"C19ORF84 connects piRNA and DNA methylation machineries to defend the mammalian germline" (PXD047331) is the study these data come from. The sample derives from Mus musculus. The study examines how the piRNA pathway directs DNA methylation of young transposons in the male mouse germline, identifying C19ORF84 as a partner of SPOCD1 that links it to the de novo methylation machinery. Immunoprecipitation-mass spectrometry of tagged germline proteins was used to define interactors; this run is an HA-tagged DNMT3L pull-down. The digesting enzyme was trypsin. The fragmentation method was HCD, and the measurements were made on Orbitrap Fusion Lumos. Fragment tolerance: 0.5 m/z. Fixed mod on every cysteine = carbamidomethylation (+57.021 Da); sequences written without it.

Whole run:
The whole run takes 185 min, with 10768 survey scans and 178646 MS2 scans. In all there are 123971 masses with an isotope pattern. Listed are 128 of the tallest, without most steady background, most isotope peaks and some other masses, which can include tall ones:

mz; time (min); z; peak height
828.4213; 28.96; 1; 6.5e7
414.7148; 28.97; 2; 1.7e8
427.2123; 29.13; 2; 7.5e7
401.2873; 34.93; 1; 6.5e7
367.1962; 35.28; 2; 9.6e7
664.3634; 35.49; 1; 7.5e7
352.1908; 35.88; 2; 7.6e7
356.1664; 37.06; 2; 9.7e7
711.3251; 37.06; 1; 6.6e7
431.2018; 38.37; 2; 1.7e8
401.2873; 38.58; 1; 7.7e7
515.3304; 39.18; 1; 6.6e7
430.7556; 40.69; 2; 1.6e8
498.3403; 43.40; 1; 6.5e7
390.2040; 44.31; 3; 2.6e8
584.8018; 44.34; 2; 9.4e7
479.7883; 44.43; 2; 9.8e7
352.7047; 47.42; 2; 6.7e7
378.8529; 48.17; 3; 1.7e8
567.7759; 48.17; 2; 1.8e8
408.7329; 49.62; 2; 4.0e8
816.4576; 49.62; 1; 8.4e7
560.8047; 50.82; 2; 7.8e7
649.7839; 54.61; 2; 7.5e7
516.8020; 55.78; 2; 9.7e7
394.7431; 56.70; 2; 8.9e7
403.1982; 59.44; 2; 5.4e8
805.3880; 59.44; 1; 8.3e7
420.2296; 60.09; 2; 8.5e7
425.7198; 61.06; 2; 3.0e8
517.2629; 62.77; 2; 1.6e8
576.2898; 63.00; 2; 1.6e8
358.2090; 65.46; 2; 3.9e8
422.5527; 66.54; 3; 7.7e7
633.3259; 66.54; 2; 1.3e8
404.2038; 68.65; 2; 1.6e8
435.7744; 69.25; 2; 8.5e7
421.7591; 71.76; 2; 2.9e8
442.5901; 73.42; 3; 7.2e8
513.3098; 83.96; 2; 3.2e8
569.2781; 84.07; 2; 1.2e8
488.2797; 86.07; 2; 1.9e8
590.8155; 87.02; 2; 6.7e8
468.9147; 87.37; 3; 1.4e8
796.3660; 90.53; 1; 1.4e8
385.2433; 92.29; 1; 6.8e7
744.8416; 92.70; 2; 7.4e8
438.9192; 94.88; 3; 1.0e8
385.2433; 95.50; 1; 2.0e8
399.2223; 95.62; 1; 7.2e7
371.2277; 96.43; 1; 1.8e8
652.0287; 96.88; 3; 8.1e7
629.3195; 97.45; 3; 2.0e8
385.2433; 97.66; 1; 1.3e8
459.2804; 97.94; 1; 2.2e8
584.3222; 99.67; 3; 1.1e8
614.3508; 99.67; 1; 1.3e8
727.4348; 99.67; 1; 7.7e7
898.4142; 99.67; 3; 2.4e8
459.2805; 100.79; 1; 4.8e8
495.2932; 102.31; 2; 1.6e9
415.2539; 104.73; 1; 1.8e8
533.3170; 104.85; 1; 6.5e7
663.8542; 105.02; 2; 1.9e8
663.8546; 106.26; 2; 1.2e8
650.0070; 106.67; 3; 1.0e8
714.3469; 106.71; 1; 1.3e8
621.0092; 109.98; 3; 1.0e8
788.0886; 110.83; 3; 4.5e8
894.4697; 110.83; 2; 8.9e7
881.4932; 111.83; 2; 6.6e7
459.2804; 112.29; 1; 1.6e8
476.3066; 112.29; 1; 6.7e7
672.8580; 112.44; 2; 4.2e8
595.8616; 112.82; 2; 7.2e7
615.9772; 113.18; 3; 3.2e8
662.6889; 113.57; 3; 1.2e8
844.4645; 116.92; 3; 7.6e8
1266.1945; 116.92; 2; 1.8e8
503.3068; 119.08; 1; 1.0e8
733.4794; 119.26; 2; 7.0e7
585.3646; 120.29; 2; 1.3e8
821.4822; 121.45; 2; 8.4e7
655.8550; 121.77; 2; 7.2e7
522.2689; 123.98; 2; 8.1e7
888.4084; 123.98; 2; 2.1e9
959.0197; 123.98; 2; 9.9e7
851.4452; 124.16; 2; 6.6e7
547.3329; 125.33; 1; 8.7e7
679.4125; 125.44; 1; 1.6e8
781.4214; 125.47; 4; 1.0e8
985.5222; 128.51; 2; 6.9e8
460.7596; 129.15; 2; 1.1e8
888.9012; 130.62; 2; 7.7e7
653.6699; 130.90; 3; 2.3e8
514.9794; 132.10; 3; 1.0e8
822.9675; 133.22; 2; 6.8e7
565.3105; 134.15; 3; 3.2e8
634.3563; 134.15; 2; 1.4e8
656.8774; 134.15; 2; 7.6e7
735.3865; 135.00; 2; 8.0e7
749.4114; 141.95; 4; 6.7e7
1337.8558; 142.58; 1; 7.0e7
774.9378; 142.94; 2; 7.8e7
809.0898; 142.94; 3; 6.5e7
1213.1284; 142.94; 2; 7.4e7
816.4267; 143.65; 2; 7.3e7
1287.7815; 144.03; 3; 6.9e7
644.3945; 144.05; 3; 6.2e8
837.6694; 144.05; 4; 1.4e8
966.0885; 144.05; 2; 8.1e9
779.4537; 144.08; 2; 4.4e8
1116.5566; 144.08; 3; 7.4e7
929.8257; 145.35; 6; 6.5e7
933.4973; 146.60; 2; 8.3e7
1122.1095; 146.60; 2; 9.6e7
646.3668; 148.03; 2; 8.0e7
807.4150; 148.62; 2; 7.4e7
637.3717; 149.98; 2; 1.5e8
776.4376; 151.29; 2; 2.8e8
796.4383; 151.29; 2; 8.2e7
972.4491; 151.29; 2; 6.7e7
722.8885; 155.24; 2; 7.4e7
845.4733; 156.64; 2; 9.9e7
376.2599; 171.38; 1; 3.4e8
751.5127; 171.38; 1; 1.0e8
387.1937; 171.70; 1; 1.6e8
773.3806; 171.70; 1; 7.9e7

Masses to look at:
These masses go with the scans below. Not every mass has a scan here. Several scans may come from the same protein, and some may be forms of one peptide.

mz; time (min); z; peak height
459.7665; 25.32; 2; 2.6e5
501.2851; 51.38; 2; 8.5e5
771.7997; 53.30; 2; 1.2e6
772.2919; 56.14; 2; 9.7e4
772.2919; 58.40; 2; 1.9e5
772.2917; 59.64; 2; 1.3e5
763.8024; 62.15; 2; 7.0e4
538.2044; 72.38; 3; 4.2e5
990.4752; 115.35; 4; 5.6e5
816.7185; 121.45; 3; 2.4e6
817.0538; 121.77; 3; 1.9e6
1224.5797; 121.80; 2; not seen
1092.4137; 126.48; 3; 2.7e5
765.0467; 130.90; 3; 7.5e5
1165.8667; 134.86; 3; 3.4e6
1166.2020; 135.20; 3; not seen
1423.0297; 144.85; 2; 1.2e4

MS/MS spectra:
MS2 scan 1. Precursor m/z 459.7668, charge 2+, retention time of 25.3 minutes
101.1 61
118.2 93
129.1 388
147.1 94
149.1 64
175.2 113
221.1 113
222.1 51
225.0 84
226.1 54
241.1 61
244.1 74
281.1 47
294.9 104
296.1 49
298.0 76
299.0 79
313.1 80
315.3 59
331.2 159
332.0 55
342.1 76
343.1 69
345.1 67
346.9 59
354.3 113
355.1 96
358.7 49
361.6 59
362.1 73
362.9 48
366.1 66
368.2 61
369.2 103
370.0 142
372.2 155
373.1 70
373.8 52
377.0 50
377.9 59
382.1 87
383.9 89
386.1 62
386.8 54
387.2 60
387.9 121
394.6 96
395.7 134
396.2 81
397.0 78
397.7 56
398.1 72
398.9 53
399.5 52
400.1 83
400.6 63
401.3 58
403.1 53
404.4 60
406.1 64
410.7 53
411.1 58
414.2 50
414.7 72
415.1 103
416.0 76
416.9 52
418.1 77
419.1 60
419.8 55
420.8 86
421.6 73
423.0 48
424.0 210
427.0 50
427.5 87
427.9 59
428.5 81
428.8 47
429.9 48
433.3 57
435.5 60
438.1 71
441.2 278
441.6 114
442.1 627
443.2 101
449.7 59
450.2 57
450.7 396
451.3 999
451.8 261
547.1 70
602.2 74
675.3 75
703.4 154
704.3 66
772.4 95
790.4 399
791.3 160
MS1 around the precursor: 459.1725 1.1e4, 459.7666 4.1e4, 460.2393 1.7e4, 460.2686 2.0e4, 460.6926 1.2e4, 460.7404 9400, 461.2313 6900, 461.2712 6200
Annotated peaks: 147.1 y_1 +K | 244.1 y_2 +P | 372.2 y_3 +K | 602.2 y_5 +TE | 703.4 y_6 +T | 790.4 y_7 +S | 395.7 y_7^2+ | 418.1 b_4 | 547.1 b_5 +E | 675.3 b_6 +K | 772.4 b_7 +P | 129.1 y_1-18 | 354.3 y_3-18 | 400.1 b_4-18 | 101.1 a_1 | 450.7 p-18^2+ | 704.3 y_6 isotope | 791.3 y_7 isotope
Likeliest peptide: KSTTEKPK, probability 0.99
Source protein: DNA (cytosine-5)-methyltransferase 3A (Dnmt3a, O88508)

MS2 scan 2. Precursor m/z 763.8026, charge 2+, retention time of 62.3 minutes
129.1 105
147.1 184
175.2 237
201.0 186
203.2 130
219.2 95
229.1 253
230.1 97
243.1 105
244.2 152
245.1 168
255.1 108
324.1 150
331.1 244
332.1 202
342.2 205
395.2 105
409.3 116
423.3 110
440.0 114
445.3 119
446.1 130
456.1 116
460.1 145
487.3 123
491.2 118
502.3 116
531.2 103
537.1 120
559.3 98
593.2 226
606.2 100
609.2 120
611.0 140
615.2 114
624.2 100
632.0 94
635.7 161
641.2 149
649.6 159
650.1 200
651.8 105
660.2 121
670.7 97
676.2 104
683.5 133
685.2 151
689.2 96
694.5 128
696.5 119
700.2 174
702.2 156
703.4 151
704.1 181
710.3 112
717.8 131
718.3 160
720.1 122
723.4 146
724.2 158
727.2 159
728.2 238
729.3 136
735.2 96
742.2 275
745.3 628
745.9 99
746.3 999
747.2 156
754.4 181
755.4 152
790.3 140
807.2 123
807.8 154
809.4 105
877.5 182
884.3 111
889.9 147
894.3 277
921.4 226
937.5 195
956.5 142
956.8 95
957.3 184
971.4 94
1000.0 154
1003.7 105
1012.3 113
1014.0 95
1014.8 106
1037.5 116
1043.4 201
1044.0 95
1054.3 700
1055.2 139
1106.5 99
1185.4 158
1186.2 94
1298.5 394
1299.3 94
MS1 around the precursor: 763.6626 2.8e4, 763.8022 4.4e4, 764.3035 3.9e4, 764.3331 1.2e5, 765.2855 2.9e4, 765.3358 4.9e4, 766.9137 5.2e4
Annotated peaks: 175.2 y_1 +R | 609.2 y_4 +NCC | 894.3 y_7 +GNN | 1054.3 y_8 +C | 1185.4 y_9 +M | 593.2 y_9^2+ | 1298.5 y_10 +L | 229.1 b_2 +EV | 342.2 b_3 +L | 324.1 b_3-18 | 615.2 b_5-18 | 1055.2 y_8 isotope | 1186.2 y_9 isotope | 1299.3 y_10 isotope
Likeliest peptide: EVLMCGNNNCCR, probability 0.99
Source protein: DNA (cytosine-5)-methyltransferase 3A (Dnmt3a, O88508)

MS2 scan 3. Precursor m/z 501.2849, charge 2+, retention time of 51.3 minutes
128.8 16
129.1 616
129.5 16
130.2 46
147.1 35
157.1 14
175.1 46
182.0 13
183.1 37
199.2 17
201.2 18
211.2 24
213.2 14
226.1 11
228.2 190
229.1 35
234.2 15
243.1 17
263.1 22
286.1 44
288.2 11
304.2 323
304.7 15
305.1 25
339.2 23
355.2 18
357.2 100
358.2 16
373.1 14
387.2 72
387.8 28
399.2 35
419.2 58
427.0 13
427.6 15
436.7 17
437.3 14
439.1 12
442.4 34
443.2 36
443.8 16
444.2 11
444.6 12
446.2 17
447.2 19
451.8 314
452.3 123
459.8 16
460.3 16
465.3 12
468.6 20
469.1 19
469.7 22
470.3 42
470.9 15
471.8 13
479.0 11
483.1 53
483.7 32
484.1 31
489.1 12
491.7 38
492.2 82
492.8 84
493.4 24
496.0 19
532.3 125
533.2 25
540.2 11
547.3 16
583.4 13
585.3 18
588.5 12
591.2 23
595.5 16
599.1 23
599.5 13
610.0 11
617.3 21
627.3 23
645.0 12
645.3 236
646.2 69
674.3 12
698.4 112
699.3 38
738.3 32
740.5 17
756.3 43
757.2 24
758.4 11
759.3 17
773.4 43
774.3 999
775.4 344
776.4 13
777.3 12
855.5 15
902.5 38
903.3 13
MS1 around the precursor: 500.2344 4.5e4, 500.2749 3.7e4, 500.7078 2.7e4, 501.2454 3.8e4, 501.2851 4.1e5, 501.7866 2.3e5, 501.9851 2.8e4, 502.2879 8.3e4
Annotated peaks: 175.1 y_1 +R | 304.2 y_2 +E | 419.2 y_3 +D | 532.3 y_4 +I | 645.3 y_5 +I | 774.3 y_6 +E | 387.8 y_6^2+ | 902.5 y_7 +K | 451.8 y_7^2+ | 228.2 b_2 +VK | 357.2 b_3 +E | 470.3 b_4 +I | 698.4 b_6 +ID | 286.1 y_2-18 | 627.3 y_5-18 | 756.3 y_6-18 | 211.2 b_2-17 | 339.2 b_3-18 | 452.3 b_4-18 | 492.2 p-18^2+ | 358.2 b_3 isotope | 533.2 y_4 isotope | 646.2 y_5 isotope | 699.3 b_6 isotope | 757.2 y_6-18 isotope | 775.4 y_6 isotope | 903.3 y_7 isotope
Likeliest peptide: VKEIIDER, probability 0.99
Source protein: DNA (cytosine-5)-methyltransferase 3A (Dnmt3a, O88508)

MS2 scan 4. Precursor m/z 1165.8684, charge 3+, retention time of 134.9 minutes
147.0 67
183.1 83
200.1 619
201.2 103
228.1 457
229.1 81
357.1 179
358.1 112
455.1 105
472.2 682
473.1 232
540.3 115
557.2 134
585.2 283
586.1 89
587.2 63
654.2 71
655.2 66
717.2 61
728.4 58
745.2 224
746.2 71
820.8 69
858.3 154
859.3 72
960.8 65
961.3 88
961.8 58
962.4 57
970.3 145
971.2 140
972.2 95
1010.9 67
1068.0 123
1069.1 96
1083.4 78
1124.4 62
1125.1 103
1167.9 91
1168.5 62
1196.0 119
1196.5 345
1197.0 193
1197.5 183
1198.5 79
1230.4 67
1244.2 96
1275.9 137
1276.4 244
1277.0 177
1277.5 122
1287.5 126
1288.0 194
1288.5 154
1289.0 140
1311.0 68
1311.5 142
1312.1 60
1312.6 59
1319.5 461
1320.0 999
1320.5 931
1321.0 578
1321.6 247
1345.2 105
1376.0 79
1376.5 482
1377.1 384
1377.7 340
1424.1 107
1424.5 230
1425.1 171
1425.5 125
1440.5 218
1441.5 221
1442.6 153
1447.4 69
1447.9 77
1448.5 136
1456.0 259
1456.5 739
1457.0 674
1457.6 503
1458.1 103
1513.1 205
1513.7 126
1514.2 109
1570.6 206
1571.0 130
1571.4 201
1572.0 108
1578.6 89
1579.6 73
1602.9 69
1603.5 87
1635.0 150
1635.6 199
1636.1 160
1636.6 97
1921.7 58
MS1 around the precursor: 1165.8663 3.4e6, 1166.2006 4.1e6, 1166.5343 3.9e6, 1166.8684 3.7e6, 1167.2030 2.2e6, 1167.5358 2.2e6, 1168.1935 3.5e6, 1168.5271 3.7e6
Annotated peaks: 147.0 y_1 +K | 970.3 y_8 | 1083.4 y_9 +I | 1230.4 y_10 +F | 1440.5 y_12 +PL | 961.3 y_16^2+ | 1010.9 y_17^2+ +V | 1167.9 y_20^2+ +SLN | 1196.5 y_21^2+ +G | 1276.4 y_22^2+ +C | 1320.0 y_23^2+ +S | 1376.5 y_24^2+ +I | 1456.5 y_25^2+ +C | 1513.1 y_26^2+ +I | 1570.6 y_27^2+ +D | 1635.0 y_28^2+ +E | 228.1 b_2 +NI | 357.1 b_3 +E | 472.2 b_4 +D | 585.2 b_5 +I | 745.2 b_6 +C | 858.3 b_7 +I | 1320.5 b_24^2+ | 455.1 b_4-17 | 200.1 a_2 | 557.2 a_5 | 717.2 a_6 | 473.1 b_4 isotope | 586.1 b_5 isotope | 746.2 b_6 isotope | 859.3 b_7 isotope | 1441.5 y_12 isotope
Likeliest peptide: NIEDICISCGSLNVTLEHPLFIGGM[Oxidation]CQNCK, probability 0.99
Source protein: DNA (cytosine-5)-methyltransferase 3A (Dnmt3a, O88508)

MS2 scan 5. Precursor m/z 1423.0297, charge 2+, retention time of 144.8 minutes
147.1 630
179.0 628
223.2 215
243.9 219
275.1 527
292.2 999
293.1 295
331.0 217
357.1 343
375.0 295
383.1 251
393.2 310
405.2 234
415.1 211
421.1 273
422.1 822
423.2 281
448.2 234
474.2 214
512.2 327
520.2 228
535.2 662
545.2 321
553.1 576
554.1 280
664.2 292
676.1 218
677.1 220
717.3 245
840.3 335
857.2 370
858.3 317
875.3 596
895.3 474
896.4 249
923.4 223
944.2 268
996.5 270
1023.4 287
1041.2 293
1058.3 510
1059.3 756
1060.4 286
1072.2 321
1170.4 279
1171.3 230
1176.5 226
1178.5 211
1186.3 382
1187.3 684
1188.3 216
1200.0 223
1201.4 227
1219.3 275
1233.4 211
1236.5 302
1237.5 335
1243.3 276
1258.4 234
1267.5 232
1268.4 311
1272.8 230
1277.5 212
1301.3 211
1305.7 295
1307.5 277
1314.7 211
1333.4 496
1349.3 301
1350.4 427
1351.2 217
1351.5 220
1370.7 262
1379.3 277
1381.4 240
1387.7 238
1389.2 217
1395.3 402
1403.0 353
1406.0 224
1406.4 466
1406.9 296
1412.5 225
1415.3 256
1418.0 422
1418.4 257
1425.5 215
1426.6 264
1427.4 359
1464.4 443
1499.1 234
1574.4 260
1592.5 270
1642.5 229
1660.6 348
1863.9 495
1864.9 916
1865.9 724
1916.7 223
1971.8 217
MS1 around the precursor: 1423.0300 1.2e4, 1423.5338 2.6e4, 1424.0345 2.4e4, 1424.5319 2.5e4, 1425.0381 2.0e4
Annotated peaks: 179.0 y_1 +C | 292.2 y_2 +I | 393.2 y_3 +T | 553.1 y_4 +C | 1381.4 y_11 | 275.1 b_2 +NC | 422.1 b_3 +F | 535.2 b_4 +L | 664.2 b_5 +E | 895.3 b_7 +CA | 1058.3 b_8 +Y | 1186.3 b_9 +Q | 1349.3 b_10 +Y | 1464.4 b_11 +D | 375.0 y_3-18 | 1642.5 y_13-17 | 405.2 b_3-17 | 1041.2 b_8-17 | 423.2 b_3 isotope | 554.1 y_4 isotope | 896.4 b_7 isotope
Likeliest peptide: NCFLECAYQYDDDGYQSYCTIC, probability 0.99
Source protein: DNA (cytosine-5)-methyltransferase 3A (Dnmt3a, O88508)

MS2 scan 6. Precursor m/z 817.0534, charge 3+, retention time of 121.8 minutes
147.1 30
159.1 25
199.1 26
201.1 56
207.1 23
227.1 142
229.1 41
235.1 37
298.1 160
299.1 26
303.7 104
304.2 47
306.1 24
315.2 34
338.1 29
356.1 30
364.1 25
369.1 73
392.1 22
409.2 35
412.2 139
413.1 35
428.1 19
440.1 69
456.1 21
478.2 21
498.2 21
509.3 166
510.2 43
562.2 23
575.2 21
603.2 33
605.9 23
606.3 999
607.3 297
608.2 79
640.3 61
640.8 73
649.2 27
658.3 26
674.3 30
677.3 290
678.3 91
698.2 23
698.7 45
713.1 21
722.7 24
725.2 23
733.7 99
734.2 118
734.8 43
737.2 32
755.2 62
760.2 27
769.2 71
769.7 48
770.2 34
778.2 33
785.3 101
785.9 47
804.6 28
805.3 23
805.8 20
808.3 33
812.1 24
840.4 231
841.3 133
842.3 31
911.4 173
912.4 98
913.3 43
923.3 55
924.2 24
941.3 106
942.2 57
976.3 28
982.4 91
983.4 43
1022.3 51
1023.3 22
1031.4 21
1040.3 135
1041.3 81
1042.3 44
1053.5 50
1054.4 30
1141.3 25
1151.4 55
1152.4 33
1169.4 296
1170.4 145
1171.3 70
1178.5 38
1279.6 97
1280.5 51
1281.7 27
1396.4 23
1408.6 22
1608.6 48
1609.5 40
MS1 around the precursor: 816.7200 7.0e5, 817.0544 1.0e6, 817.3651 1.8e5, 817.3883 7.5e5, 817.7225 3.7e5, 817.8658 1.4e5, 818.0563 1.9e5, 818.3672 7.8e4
Annotated peaks: 147.1 y_1 +K | 315.2 y_3 +PA | 412.2 y_4 +P | 509.3 y_5 +P | 606.3 y_6 +P | 303.7 y_6^2+ | 677.3 y_7 +A | 840.4 y_8 +Y | 911.4 y_9 +A | 982.4 y_10 +A | 1053.5 y_11 +A | 1279.6 y_13 +PE | 640.3 y_13^2+ | 1408.6 y_14 +E | 229.1 b_2 +EV | 392.1 b_3 +Y | 755.2 b_6 +TDM[Oxidation] | 941.3 b_7 +W | 1040.3 b_8 +V | 1169.4 b_9 +E | 698.2 b_11^2+ +PE | 734.2 b_12^2+ +A | 769.2 b_13^2+ +A | 1608.6 b_14 +A | 298.1 y_3-17 | 737.2 b_6-18 | 923.3 b_7-18 | 1022.3 b_8-18 | 364.1 a_3 | 159.1 Imm-W | 413.1 y_4 isotope | 510.2 y_5 isotope | 607.3 y_6 isotope | 678.3 y_7 isotope | 841.3 y_8 isotope | 912.4 y_9 isotope | 924.2 b_7-18 isotope | 942.2 b_7 isotope | 983.4 y_10 isotope | 1023.3 b_8-18 isotope | 1041.3 b_8 isotope | 1054.4 y_11 isotope | 1170.4 b_9 isotope | 1280.5 y_13 isotope | 1609.5 b_14 isotope
Likeliest peptide: EVYTDM[Oxidation]WVEPEAAAYAPPPPAK as its M+1 isotope, probability 0.99
Source protein: DNA (cytosine-5)-methyltransferase 3A (Dnmt3a, O88508)

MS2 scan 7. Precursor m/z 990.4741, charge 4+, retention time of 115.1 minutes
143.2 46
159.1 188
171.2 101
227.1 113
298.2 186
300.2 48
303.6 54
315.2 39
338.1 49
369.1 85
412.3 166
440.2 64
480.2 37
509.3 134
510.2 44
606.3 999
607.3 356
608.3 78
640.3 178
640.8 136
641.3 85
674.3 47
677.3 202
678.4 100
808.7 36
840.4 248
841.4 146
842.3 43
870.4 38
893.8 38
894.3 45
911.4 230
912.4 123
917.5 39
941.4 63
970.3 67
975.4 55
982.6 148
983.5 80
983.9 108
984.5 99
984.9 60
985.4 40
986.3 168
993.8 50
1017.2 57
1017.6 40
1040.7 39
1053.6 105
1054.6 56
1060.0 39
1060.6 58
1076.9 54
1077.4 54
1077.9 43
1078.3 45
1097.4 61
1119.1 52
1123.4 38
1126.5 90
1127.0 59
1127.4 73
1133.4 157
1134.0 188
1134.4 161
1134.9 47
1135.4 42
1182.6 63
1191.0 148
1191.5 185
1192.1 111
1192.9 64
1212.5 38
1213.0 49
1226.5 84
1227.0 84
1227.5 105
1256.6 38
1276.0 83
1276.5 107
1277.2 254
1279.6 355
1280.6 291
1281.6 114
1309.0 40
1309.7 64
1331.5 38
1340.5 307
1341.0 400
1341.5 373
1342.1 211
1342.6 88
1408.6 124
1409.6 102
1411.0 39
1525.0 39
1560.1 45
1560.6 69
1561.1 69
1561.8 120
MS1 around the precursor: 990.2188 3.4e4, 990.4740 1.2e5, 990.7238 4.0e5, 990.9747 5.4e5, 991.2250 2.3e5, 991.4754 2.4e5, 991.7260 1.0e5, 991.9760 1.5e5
Annotated peaks: 315.2 y_3 +PAK | 412.3 y_4 +P | 509.3 y_5 +P | 606.3 y_6 +P | 303.6 y_6^2+ | 677.3 y_7 +A | 840.4 y_8 +Y | 911.4 y_9 +A | 982.6 y_10 +A | 1053.6 y_11 +A | 1182.6 y_12 +E | 1279.6 y_13 +P | 640.3 y_13^2+ | 1408.6 y_14 +E | 984.5 y_26^3+ | 171.2 b_2 +GL | 300.2 b_3 +E | 1123.4 b_10 | 870.4 b_15^2+ | 1060.0 b_18^2+ +YTD | 1134.0 b_19^2+ +M[Oxidation] | 1227.0 b_20^2+ +W | 1276.5 b_21^2+ +V | 1341.0 b_22^2+ +E | 1560.1 b_27^2+ | 298.2 y_3-17 | 1331.5 b_22-18^2+ | 369.1 a_4 | 986.3 p-18^4+ | 159.1 Imm-W | 510.2 y_5 isotope | 607.3 y_6 isotope | 678.4 y_7 isotope | 841.4 y_8 isotope | 912.4 y_9 isotope | 983.5 y_10 isotope | 1054.6 y_11 isotope | 1280.6 y_13 isotope | 1409.6 y_14 isotope
Likeliest peptide: GLEPPEEEKNPYKEVYTDM[Oxidation]WVEPEAAAYAPPPPAK, probability 0.99
Source protein: DNA (cytosine-5)-methyltransferase 3A (Dnmt3a, O88508)

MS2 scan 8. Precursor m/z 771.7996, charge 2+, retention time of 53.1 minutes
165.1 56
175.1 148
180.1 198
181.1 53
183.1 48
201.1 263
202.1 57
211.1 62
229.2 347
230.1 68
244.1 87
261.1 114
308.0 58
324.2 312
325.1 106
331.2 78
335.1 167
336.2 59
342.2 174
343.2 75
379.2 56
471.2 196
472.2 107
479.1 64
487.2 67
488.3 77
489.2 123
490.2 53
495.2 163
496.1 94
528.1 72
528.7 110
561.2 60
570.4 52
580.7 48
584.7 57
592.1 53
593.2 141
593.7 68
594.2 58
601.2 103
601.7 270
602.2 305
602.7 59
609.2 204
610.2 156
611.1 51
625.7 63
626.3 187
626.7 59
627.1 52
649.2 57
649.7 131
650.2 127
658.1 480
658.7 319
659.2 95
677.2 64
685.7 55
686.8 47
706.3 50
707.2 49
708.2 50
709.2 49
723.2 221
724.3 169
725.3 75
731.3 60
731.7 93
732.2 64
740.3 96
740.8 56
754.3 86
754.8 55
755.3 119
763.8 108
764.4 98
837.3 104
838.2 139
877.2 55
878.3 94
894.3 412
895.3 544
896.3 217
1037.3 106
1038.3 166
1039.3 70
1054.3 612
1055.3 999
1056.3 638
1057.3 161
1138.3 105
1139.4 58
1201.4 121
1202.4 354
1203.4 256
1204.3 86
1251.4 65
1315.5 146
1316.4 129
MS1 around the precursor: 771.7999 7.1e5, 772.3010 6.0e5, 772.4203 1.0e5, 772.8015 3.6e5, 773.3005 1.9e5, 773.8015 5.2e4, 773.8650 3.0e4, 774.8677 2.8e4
Against scan 2, this peptide measures about 15.99 Da heavier. Recurring here: that scan's b_2, b_3, y_1, y_4, y_7 and y_8. Moved by the same mass, divided by the ion's charge: scan 2's y_9 to 1201.4, y_9^2+ to 601.2.
Annotated peaks: 175.1 y_1 +R | 335.1 y_2 +C | 495.2 y_3 +C | 609.2 y_4 +N | 723.2 y_5 +N | 837.3 y_6 +N | 894.3 y_7 +G | 1054.3 y_8 +C | 1201.4 y_9 +M[Oxidation] | 601.2 y_9^2+ | 658.1 y_10^2+ +L | 229.2 b_2 +EV | 342.2 b_3 +L | 489.2 b_4 +M[Oxidation] | 649.2 b_5 +C | 592.1 y_4-17 | 877.2 y_7-17 | 1037.3 y_8-17 | 211.1 b_2-18 | 324.2 b_3-18 | 471.2 b_4-18 | 201.1 a_2 | 490.2 b_4 isotope
Likeliest peptide: EVLM[Oxidation]CGNNNCCR, probability 0.99
Source protein: DNA (cytosine-5)-methyltransferase 3A (Dnmt3a, O88508)

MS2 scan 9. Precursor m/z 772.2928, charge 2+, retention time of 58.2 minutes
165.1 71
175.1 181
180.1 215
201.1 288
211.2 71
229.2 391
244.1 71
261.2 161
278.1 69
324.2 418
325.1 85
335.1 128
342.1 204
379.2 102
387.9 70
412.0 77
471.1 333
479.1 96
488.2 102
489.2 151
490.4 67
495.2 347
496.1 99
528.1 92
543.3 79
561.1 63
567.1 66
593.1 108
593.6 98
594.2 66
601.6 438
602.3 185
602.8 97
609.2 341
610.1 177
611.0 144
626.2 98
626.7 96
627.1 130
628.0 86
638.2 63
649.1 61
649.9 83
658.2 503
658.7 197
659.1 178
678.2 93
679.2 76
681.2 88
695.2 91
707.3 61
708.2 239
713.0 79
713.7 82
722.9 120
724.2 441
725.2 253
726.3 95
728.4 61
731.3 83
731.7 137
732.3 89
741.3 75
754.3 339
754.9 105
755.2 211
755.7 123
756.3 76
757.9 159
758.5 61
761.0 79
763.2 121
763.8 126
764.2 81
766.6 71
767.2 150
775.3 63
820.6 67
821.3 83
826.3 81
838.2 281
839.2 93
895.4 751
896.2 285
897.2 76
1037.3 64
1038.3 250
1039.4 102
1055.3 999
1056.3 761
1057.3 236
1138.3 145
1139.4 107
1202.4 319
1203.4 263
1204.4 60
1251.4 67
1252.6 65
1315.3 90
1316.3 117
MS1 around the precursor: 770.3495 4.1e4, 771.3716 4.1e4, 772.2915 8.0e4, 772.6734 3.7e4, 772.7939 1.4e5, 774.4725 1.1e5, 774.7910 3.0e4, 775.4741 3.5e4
Compared with scan 8, this peptide measures about 0.99 Da heavier. Recurring here: that scan's b_3, b_4, b_5, y_1, y_2, y_3, y_9^2+ and y_10^2+.
Annotated peaks: 175.1 y_1 +R | 335.1 y_2 +C | 495.2 y_3 +C | 724.2 y_5 +NN[Deamidated] | 838.2 y_6 +N | 895.4 y_7 +G | 1055.3 y_8 +C | 1202.4 y_9 +M[Oxidation] | 601.6 y_9^2+ | 1315.3 y_10 +L | 658.2 y_10^2+ | 229.2 b_2 +EV | 342.1 b_3 +L | 489.2 b_4 +M[Oxidation] | 649.1 b_5 +C | 707.3 y_5-17 | 821.3 y_6-17 | 1037.3 y_8-18 | 1038.3 y_8-17 | 211.2 b_2-18 | 324.2 b_3-18 | 201.1 a_2 | 763.2 p-18^2+ | 496.1 y_3 isotope | 725.2 y_5 isotope | 839.2 y_6 isotope | 896.2 y_7 isotope | 1039.4 y_8-17 isotope | 1056.3 y_8 isotope | 1203.4 y_9 isotope
Likeliest peptide: EVLM[Oxidation]CGNNN[Deamidated]CCR, probability 0.70; alternatively EVLM[Oxidation]CGNN[Deamidated]NCCR, probability 0.30
Source protein: DNA (cytosine-5)-methyltransferase 3A (Dnmt3a, O88508)

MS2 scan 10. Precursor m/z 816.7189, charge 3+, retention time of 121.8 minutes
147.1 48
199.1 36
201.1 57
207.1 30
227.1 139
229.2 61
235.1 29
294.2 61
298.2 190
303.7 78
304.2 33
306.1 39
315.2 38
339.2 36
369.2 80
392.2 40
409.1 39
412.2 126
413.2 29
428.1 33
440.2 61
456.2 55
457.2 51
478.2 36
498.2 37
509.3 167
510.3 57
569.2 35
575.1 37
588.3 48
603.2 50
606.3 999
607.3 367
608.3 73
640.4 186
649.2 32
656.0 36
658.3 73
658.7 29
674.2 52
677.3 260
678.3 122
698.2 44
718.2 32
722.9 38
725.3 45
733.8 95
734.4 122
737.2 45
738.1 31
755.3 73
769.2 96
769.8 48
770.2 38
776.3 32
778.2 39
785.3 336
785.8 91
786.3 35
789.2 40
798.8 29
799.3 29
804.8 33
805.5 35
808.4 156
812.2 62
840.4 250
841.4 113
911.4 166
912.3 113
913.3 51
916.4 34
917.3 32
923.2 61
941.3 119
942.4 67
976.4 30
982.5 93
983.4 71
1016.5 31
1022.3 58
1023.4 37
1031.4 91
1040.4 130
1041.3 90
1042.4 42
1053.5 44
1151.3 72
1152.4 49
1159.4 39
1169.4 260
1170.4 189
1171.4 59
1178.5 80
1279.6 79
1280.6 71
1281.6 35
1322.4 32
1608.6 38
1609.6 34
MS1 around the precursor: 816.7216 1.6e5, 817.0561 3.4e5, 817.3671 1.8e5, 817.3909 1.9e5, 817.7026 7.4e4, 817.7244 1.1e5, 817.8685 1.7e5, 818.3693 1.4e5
Relative to scan 7, this peptide measures about 1510.73 Da lighter. The peaks in common include that scan's y_6, y_7, y_8, y_9, y_10, y_11, y_13 and y_13^2+. Moved by the same mass, divided by the ion's charge: scan 7's b_27^2+ to 804.8 (b_14^2+ here).
Annotated peaks: 147.1 y_1 +K | 315.2 y_3 +PA | 412.2 y_4 +P | 509.3 y_5 +P | 606.3 y_6 +P | 677.3 y_7 +A | 339.2 y_7^2+ | 840.4 y_8 +Y | 911.4 y_9 +A | 456.2 y_9^2+ | 982.5 y_10 +A | 1053.5 y_11 +A | 1279.6 y_13 +PE | 640.4 y_13^2+ | 229.2 b_2 +EV | 392.2 b_3 +Y | 755.3 b_6 +TDM[Oxidation] | 941.3 b_7 +W | 1040.4 b_8 +V | 1169.4 b_9 +E | 698.2 b_11^2+ +PE | 733.8 b_12^2+ +A | 769.2 b_13^2+ +A | 1608.6 b_14 +A | 804.8 b_14^2+ | 298.2 y_3-17 | 588.3 y_6-18 | 737.2 b_6-18 | 413.2 y_4 isotope | 510.3 y_5 isotope | 607.3 y_6 isotope | 678.3 y_7 isotope | 841.4 y_8 isotope | 912.3 y_9 isotope | 942.4 b_7 isotope | 983.4 y_10 isotope | 1041.3 b_8 isotope | 1170.4 b_9 isotope | 1280.6 y_13 isotope | 1609.6 b_14 isotope
Likeliest peptide: EVYTDM[Oxidation]WVEPEAAAYAPPPPAK, probability 0.99
Source protein: DNA (cytosine-5)-methyltransferase 3A (Dnmt3a, O88508)

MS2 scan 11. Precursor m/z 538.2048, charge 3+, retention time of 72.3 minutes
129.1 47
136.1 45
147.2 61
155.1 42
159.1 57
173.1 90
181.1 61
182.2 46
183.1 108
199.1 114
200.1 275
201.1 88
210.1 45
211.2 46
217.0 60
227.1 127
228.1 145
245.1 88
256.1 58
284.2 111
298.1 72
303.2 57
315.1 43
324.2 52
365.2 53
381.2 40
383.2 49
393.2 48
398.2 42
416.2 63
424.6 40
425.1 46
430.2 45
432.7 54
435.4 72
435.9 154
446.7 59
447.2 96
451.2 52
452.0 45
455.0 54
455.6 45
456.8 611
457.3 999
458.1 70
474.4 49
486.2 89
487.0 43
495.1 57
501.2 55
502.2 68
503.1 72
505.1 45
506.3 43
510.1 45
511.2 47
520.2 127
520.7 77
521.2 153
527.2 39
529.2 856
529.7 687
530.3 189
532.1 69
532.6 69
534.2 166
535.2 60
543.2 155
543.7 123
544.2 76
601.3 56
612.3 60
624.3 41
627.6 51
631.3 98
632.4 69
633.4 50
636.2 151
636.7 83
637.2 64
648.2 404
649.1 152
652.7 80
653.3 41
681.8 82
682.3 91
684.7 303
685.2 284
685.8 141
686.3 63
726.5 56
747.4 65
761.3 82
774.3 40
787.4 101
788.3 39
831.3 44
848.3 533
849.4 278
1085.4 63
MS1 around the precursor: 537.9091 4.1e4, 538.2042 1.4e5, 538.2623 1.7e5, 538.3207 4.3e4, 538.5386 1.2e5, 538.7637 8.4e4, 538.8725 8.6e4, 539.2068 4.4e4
Annotated peaks: 147.2 y_1 +K | 284.2 y_2 +H | 501.2 y_4 +CG | 648.2 y_5 +M[Oxidation] | 486.2 y_7^2+ +CY | 1085.4 y_8 +N | 543.2 y_8^2+ | 636.2 y_9^2+ +W | 684.7 y_10^2+ +P | 457.3 y_10^3+ | 245.1 b_2 +ED | 631.3 y_5-17 | 227.1 b_2-18 | 624.3 b_5-18 | 217.0 a_2 | 136.1 Imm-Y | 159.1 Imm-W | 649.1 y_5 isotope
Likeliest peptide: EDPWNCYM[Oxidation]CGHK, probability 0.99
Source protein: DNA (cytosine-5)-methyltransferase 3A (Dnmt3a, O88508)

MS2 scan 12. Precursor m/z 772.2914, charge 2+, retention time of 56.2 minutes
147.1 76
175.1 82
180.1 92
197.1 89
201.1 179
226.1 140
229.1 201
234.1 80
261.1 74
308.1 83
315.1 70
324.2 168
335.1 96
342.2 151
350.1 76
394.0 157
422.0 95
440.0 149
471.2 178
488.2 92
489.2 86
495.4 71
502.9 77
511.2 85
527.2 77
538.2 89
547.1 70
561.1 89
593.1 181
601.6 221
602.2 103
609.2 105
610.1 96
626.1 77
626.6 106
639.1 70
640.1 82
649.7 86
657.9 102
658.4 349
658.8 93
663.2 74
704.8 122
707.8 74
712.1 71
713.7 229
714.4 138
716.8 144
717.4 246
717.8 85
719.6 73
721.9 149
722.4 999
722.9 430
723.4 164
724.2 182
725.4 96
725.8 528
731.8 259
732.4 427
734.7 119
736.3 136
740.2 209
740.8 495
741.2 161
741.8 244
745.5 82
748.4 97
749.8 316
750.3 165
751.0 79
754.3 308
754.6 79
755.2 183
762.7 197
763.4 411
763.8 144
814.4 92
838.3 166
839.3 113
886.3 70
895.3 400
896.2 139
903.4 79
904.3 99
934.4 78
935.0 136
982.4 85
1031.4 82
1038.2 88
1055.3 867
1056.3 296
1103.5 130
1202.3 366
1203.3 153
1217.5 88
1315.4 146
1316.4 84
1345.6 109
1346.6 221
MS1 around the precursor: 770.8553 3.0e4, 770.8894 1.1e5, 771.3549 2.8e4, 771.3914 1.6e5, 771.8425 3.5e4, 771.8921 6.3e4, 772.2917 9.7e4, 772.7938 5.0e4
Annotated peaks: 175.1 y_1 +R | 335.1 y_2 +C | 610.1 y_4 +N[Deamidated]C | 724.2 y_5 +N | 838.3 y_6 +N | 895.3 y_7 +G | 1055.3 y_8 +C | 1202.3 y_9 +M[Oxidation] | 601.6 y_9^2+ | 1315.4 y_10 +L | 658.4 y_10^2+ | 707.8 y_11^2+ +V | 229.1 b_2 +EV | 342.2 b_3 +L | 489.2 b_4 +M[Oxidation] | 934.4 b_8 | 593.1 y_4-17 | 324.2 b_3-18 | 471.2 b_4-18 | 1031.4 b_9-18 | 201.1 a_2 | 763.4 p-18^2+ | 725.4 y_5 isotope | 839.3 y_6 isotope | 896.2 y_7 isotope | 1056.3 y_8 isotope | 1203.3 y_9 isotope | 1316.4 y_10 isotope
Likeliest peptide: EVLM[Oxidation]CGNNN[Deamidated]CCR, probability 0.50; alternatively EVLM[Oxidation]CGN[Deamidated]NNCCR, probability 0.30; alternatively EVLM[Oxidation]CGNN[Deamidated]NCCR, probability 0.20
Source protein: DNA (cytosine-5)-methyltransferase 3A (Dnmt3a, O88508)

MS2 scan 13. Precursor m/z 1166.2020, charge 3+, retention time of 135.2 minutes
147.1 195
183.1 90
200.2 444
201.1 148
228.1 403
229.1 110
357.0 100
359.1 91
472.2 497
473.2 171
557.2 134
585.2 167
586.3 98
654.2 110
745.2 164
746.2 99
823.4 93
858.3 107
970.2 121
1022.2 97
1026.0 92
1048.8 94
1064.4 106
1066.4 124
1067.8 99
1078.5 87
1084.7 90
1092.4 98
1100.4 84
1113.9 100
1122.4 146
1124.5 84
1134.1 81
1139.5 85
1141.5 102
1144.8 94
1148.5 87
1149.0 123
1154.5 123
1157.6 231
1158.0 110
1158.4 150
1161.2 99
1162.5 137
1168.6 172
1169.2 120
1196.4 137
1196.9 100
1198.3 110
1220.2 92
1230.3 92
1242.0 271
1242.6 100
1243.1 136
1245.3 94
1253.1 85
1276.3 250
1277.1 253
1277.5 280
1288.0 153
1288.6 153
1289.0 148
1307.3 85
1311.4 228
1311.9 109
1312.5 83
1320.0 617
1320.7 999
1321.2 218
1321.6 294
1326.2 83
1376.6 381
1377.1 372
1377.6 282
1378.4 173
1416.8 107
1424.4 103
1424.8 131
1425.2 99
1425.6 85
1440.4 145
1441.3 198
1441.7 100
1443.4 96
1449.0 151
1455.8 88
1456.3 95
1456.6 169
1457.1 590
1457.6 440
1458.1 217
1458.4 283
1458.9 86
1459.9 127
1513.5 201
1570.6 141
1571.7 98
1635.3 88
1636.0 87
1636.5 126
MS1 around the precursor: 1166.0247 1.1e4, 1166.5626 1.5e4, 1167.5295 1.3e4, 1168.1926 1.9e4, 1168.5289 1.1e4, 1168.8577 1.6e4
Against scan 4, this peptide measures about 1.00 Da heavier. The peaks in common include scan 4's y_10, y_12, y_21^2+, y_23^2+, y_24^2+, y_26^2+, y_27^2+ and y_28^2+.
Annotated peaks: 147.1 y_1 +K | 970.2 y_8 | 1230.3 y_10 +FI | 1440.4 y_12 +PL | 1124.5 y_19^2+ | 1196.9 y_21^2+ +GS | 1277.1 y_22^2+ +C | 1320.0 y_23^2+ +S | 1376.6 y_24^2+ +I | 1457.1 y_25^2+ +C | 1513.5 y_26^2+ +I | 1570.6 y_27^2+ +D | 1635.3 y_28^2+ +E | 228.1 b_2 +NI | 357.0 b_3 +E | 472.2 b_4 +D | 585.2 b_5 +I | 745.2 b_6 +C | 858.3 b_7 +I | 1162.5 b_10 +SCG | 1134.1 b_20^2+ | 1321.2 b_24^2+ | 1066.4 y_9-17 | 200.2 a_2 | 473.2 b_4 isotope | 746.2 b_6 isotope
Likeliest peptide: NIEDICISCGSLN[Deamidated]VTLEHPLFIGGM[Oxidation]CQNCK, probability 0.70; alternatively NIEDICISCGSLNVTLEHPLFIGGM[Oxidation]CQNCK as its M+1 isotope, probability 0.20; alternatively anything else, probability 0.10
Source protein: DNA (cytosine-5)-methyltransferase 3A (Dnmt3a, O88508)

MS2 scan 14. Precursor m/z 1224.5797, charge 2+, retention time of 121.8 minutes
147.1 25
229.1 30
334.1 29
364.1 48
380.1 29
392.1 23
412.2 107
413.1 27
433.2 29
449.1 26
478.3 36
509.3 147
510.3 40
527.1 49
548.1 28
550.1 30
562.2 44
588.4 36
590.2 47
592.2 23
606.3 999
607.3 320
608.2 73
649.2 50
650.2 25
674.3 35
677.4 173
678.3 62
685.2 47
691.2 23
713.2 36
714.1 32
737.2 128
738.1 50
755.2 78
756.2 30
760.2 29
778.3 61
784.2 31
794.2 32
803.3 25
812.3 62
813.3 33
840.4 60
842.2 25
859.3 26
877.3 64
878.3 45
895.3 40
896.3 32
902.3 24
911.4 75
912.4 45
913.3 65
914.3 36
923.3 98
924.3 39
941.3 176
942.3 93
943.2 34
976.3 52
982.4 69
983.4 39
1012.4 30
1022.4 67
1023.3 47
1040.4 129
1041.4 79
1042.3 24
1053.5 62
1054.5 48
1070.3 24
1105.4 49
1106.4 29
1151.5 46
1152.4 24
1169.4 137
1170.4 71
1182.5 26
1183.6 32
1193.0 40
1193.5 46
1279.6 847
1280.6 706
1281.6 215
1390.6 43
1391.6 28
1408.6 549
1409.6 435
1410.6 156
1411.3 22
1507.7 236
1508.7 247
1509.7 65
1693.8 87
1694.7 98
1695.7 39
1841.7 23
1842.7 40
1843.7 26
Same neutral mass as scan 10, at another charge and at about the same time. Recurring here: scan 10's y_5, y_6, y_7, y_8, y_9, y_10, y_11 and y_13.
Annotated peaks: 147.1 y_1 +K | 412.2 y_4 +PPA | 509.3 y_5 +P | 606.3 y_6 +P | 677.4 y_7 +A | 840.4 y_8 +Y | 911.4 y_9 +A | 982.4 y_10 +A | 1053.5 y_11 +A | 1182.5 y_12 +E | 1279.6 y_13 +P | 1408.6 y_14 +E | 1507.7 y_15 +V | 1693.8 y_16 +W | 229.1 b_2 +EV | 392.1 b_3 +Y | 608.2 b_5 +TD | 755.2 b_6 +M[Oxidation] | 941.3 b_7 +W | 1040.4 b_8 +V | 1169.4 b_9 +E | 1842.7 b_16 | 1390.6 y_14-18 | 590.2 b_5-18 | 737.2 b_6-18 | 923.3 b_7-18 | 1022.4 b_8-18 | 364.1 a_3 | 913.3 a_7 | 1012.4 a_8 | 413.1 y_4 isotope | 510.3 y_5 isotope | 607.3 y_6 isotope | 678.3 y_7 isotope | 738.1 b_6-18 isotope | 756.2 b_6 isotope | 912.4 y_9 isotope | 942.3 b_7 isotope | 983.4 y_10 isotope | 1041.4 b_8 isotope | 1054.5 y_11 isotope | 1170.4 b_9 isotope | 1280.6 y_13 isotope | 1409.6 y_14 isotope | 1508.7 y_15 isotope | 1694.7 y_16 isotope | 1843.7 b_16 isotope
Likeliest peptide: EVYTDM[Oxidation]WVEPEAAAYAPPPPAK, probability 0.99
Source protein: DNA (cytosine-5)-methyltransferase 3A (Dnmt3a, O88508)

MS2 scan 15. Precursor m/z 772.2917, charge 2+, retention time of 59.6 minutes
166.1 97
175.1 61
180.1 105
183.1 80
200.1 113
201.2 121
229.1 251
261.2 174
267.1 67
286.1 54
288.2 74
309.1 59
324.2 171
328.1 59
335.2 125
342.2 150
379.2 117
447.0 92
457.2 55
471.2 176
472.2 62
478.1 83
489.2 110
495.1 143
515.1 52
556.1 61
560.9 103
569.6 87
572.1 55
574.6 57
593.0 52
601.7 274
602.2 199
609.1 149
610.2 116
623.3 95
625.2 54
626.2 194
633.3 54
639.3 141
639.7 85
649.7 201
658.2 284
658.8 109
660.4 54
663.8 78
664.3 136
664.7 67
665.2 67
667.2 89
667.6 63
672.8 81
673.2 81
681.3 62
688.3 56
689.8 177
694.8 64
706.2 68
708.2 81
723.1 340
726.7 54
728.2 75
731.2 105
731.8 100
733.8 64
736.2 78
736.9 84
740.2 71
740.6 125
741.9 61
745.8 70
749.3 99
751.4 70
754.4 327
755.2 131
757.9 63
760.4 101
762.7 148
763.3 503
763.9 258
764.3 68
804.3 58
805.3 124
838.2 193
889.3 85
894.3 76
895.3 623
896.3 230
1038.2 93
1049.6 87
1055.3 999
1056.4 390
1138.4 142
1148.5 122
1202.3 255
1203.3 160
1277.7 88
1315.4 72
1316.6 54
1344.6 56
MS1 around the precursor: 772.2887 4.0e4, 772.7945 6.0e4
Against scan 8, the neutral mass is about 0.98 Da heavier. The peaks in common include scan 8's b_3, b_4, y_1, y_2, y_3, y_4, y_5 and y_10^2+.
Annotated peaks: 175.1 y_1 +R | 335.2 y_2 +C | 495.1 y_3 +C | 609.1 y_4 +N | 723.1 y_5 +N | 838.2 y_6 +N[Deamidated] | 895.3 y_7 +G | 1055.3 y_8 +C | 1202.3 y_9 +M[Oxidation] | 601.7 y_9^2+ | 1315.4 y_10 +L | 658.2 y_10^2+ | 229.1 b_2 +EV | 342.2 b_3 +L | 489.2 b_4 +M[Oxidation] | 478.1 y_3-17 | 1038.2 y_8-17 | 324.2 b_3-18 | 471.2 b_4-18 | 688.3 b_6-18 | 804.3 b_7-17 | 201.2 a_2 | 763.3 p-18^2+ | 472.2 b_4-18 isotope | 896.3 y_7 isotope | 1056.4 y_8 isotope | 1203.3 y_9 isotope | 1316.6 y_10 isotope
Likeliest peptide: EVLM[Oxidation]CGN[Deamidated]NNCCR, probability 0.75; alternatively EVLM[Oxidation]CGNNN[Deamidated]CCR, probability 0.15; alternatively EVLM[Oxidation]CGNN[Deamidated]NCCR, probability 0.05
Source protein: DNA (cytosine-5)-methyltransferase 3A (Dnmt3a, O88508)

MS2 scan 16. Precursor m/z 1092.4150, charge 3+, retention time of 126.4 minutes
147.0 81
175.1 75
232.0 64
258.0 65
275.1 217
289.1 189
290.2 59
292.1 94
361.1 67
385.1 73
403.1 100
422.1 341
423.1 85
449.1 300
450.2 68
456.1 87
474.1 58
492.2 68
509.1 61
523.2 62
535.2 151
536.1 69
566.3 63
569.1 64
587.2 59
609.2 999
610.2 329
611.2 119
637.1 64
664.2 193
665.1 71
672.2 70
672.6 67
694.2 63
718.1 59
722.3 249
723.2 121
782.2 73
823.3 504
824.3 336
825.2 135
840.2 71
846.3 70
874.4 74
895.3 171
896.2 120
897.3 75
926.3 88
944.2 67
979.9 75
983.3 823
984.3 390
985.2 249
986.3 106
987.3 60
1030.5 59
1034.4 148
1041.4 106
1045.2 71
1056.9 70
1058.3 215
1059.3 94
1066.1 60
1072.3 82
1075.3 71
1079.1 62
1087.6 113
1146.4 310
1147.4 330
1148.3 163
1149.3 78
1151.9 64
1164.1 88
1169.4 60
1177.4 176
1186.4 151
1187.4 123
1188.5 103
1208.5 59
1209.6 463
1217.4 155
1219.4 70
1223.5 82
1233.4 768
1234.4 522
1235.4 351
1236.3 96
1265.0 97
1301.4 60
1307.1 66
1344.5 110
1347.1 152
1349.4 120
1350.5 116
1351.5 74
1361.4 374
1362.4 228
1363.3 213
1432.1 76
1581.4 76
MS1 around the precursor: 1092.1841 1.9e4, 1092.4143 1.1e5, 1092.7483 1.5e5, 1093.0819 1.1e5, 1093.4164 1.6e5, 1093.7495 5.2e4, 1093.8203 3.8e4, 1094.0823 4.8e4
Relative to scan 5, the neutral mass is about 430.18 Da heavier. The peaks in common include scan 5's b_2, b_3, b_4, b_5, b_7, b_8, b_9 and b_10. Shifted by that mass: that scan's y_1 to 609.2 (y_5 here), y_2 to 722.3 (y_6 here), y_3 to 823.3 (y_7 here), y_4 to 983.3 (y_8 here).
Annotated peaks: 175.1 y_1 +R | 232.0 y_2 +G | 289.1 y_3 +G | 449.1 y_4 +C | 609.2 y_5 +C | 722.3 y_6 +I | 823.3 y_7 +T | 983.3 y_8 +C | 492.2 y_8^2+ | 1146.4 y_9 +Y | 1233.4 y_10 +S | 1361.4 y_11 +Q | 275.1 b_2 +NC | 422.1 b_3 +F | 535.2 b_4 +L | 664.2 b_5 +E | 895.3 b_7 +CA | 1058.3 b_8 +Y | 1186.4 b_9 +Q | 1349.4 b_10 +Y | 1147.4 b_18^2+ | 1344.5 y_11-17 | 1217.4 y_20-18^2+ | 258.0 b_2-17 | 1041.4 b_8-17 | 1169.4 b_9-17 | 423.1 b_3 isotope | 450.2 y_4 isotope | 536.1 b_4 isotope | 610.2 y_5 isotope | 665.1 b_5 isotope | 723.2 y_6 isotope | 896.2 b_7 isotope | 984.3 y_8 isotope | 1059.3 b_8 isotope | 1187.4 b_9 isotope | 1234.4 y_10 isotope | 1350.5 b_10 isotope | 1362.4 y_11 isotope
Likeliest peptide: NCFLECAYQYDDDGYQSYCTICCGGR, probability 0.99
Source protein: DNA (cytosine-5)-methyltransferase 3A (Dnmt3a, O88508)

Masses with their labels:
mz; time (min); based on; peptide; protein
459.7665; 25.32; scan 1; KSTTEKPK; Dnmt3a
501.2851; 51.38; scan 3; VKEIIDER; Dnmt3a
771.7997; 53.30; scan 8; EVLM[Oxidation]CGNNNCCR; Dnmt3a
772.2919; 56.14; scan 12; EVLM[Oxidation]CGNNN[Deamidated]CCR (site uncertain); Dnmt3a
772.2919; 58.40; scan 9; EVLM[Oxidation]CGNNN[Deamidated]CCR (site uncertain); Dnmt3a
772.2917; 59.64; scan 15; EVLM[Oxidation]CGN[Deamidated]NNCCR (site uncertain); Dnmt3a
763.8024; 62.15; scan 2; EVLMCGNNNCCR; Dnmt3a
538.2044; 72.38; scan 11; EDPWNCYM[Oxidation]CGHK; Dnmt3a
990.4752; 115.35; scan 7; GLEPPEEEKNPYKEVYTDM[Oxidation]WVEPEAAAYAPPPPAK; Dnmt3a
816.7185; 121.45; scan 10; EVYTDM[Oxidation]WVEPEAAAYAPPPPAK; Dnmt3a
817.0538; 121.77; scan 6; EVYTDM[Oxidation]WVEPEAAAYAPPPPAK as its M+1 isotope; Dnmt3a
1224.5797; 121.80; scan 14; EVYTDM[Oxidation]WVEPEAAAYAPPPPAK; Dnmt3a
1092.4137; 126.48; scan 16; NCFLECAYQYDDDGYQSYCTICCGGR; Dnmt3a
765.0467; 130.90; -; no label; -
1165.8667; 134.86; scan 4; NIEDICISCGSLNVTLEHPLFIGGM[Oxidation]CQNCK; Dnmt3a
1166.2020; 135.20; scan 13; NIEDICISCGSLN[Deamidated]VTLEHPLFIGGM[Oxidation]CQNCK (uncertain); Dnmt3a
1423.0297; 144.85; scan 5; NCFLECAYQYDDDGYQSYCTIC; Dnmt3a

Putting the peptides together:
- Scans 1, 2, 3, 4, 5, 6, 7, 8, 9, 10, 11, 12, 13, 14, 15 and 16: 9 peptides of DNA (cytosine-5)-methyltransferase 3A (Dnmt3a, O88508). These scans cover residues 417-451, 455-470, 485-552 and 574-585 of its 908 residues.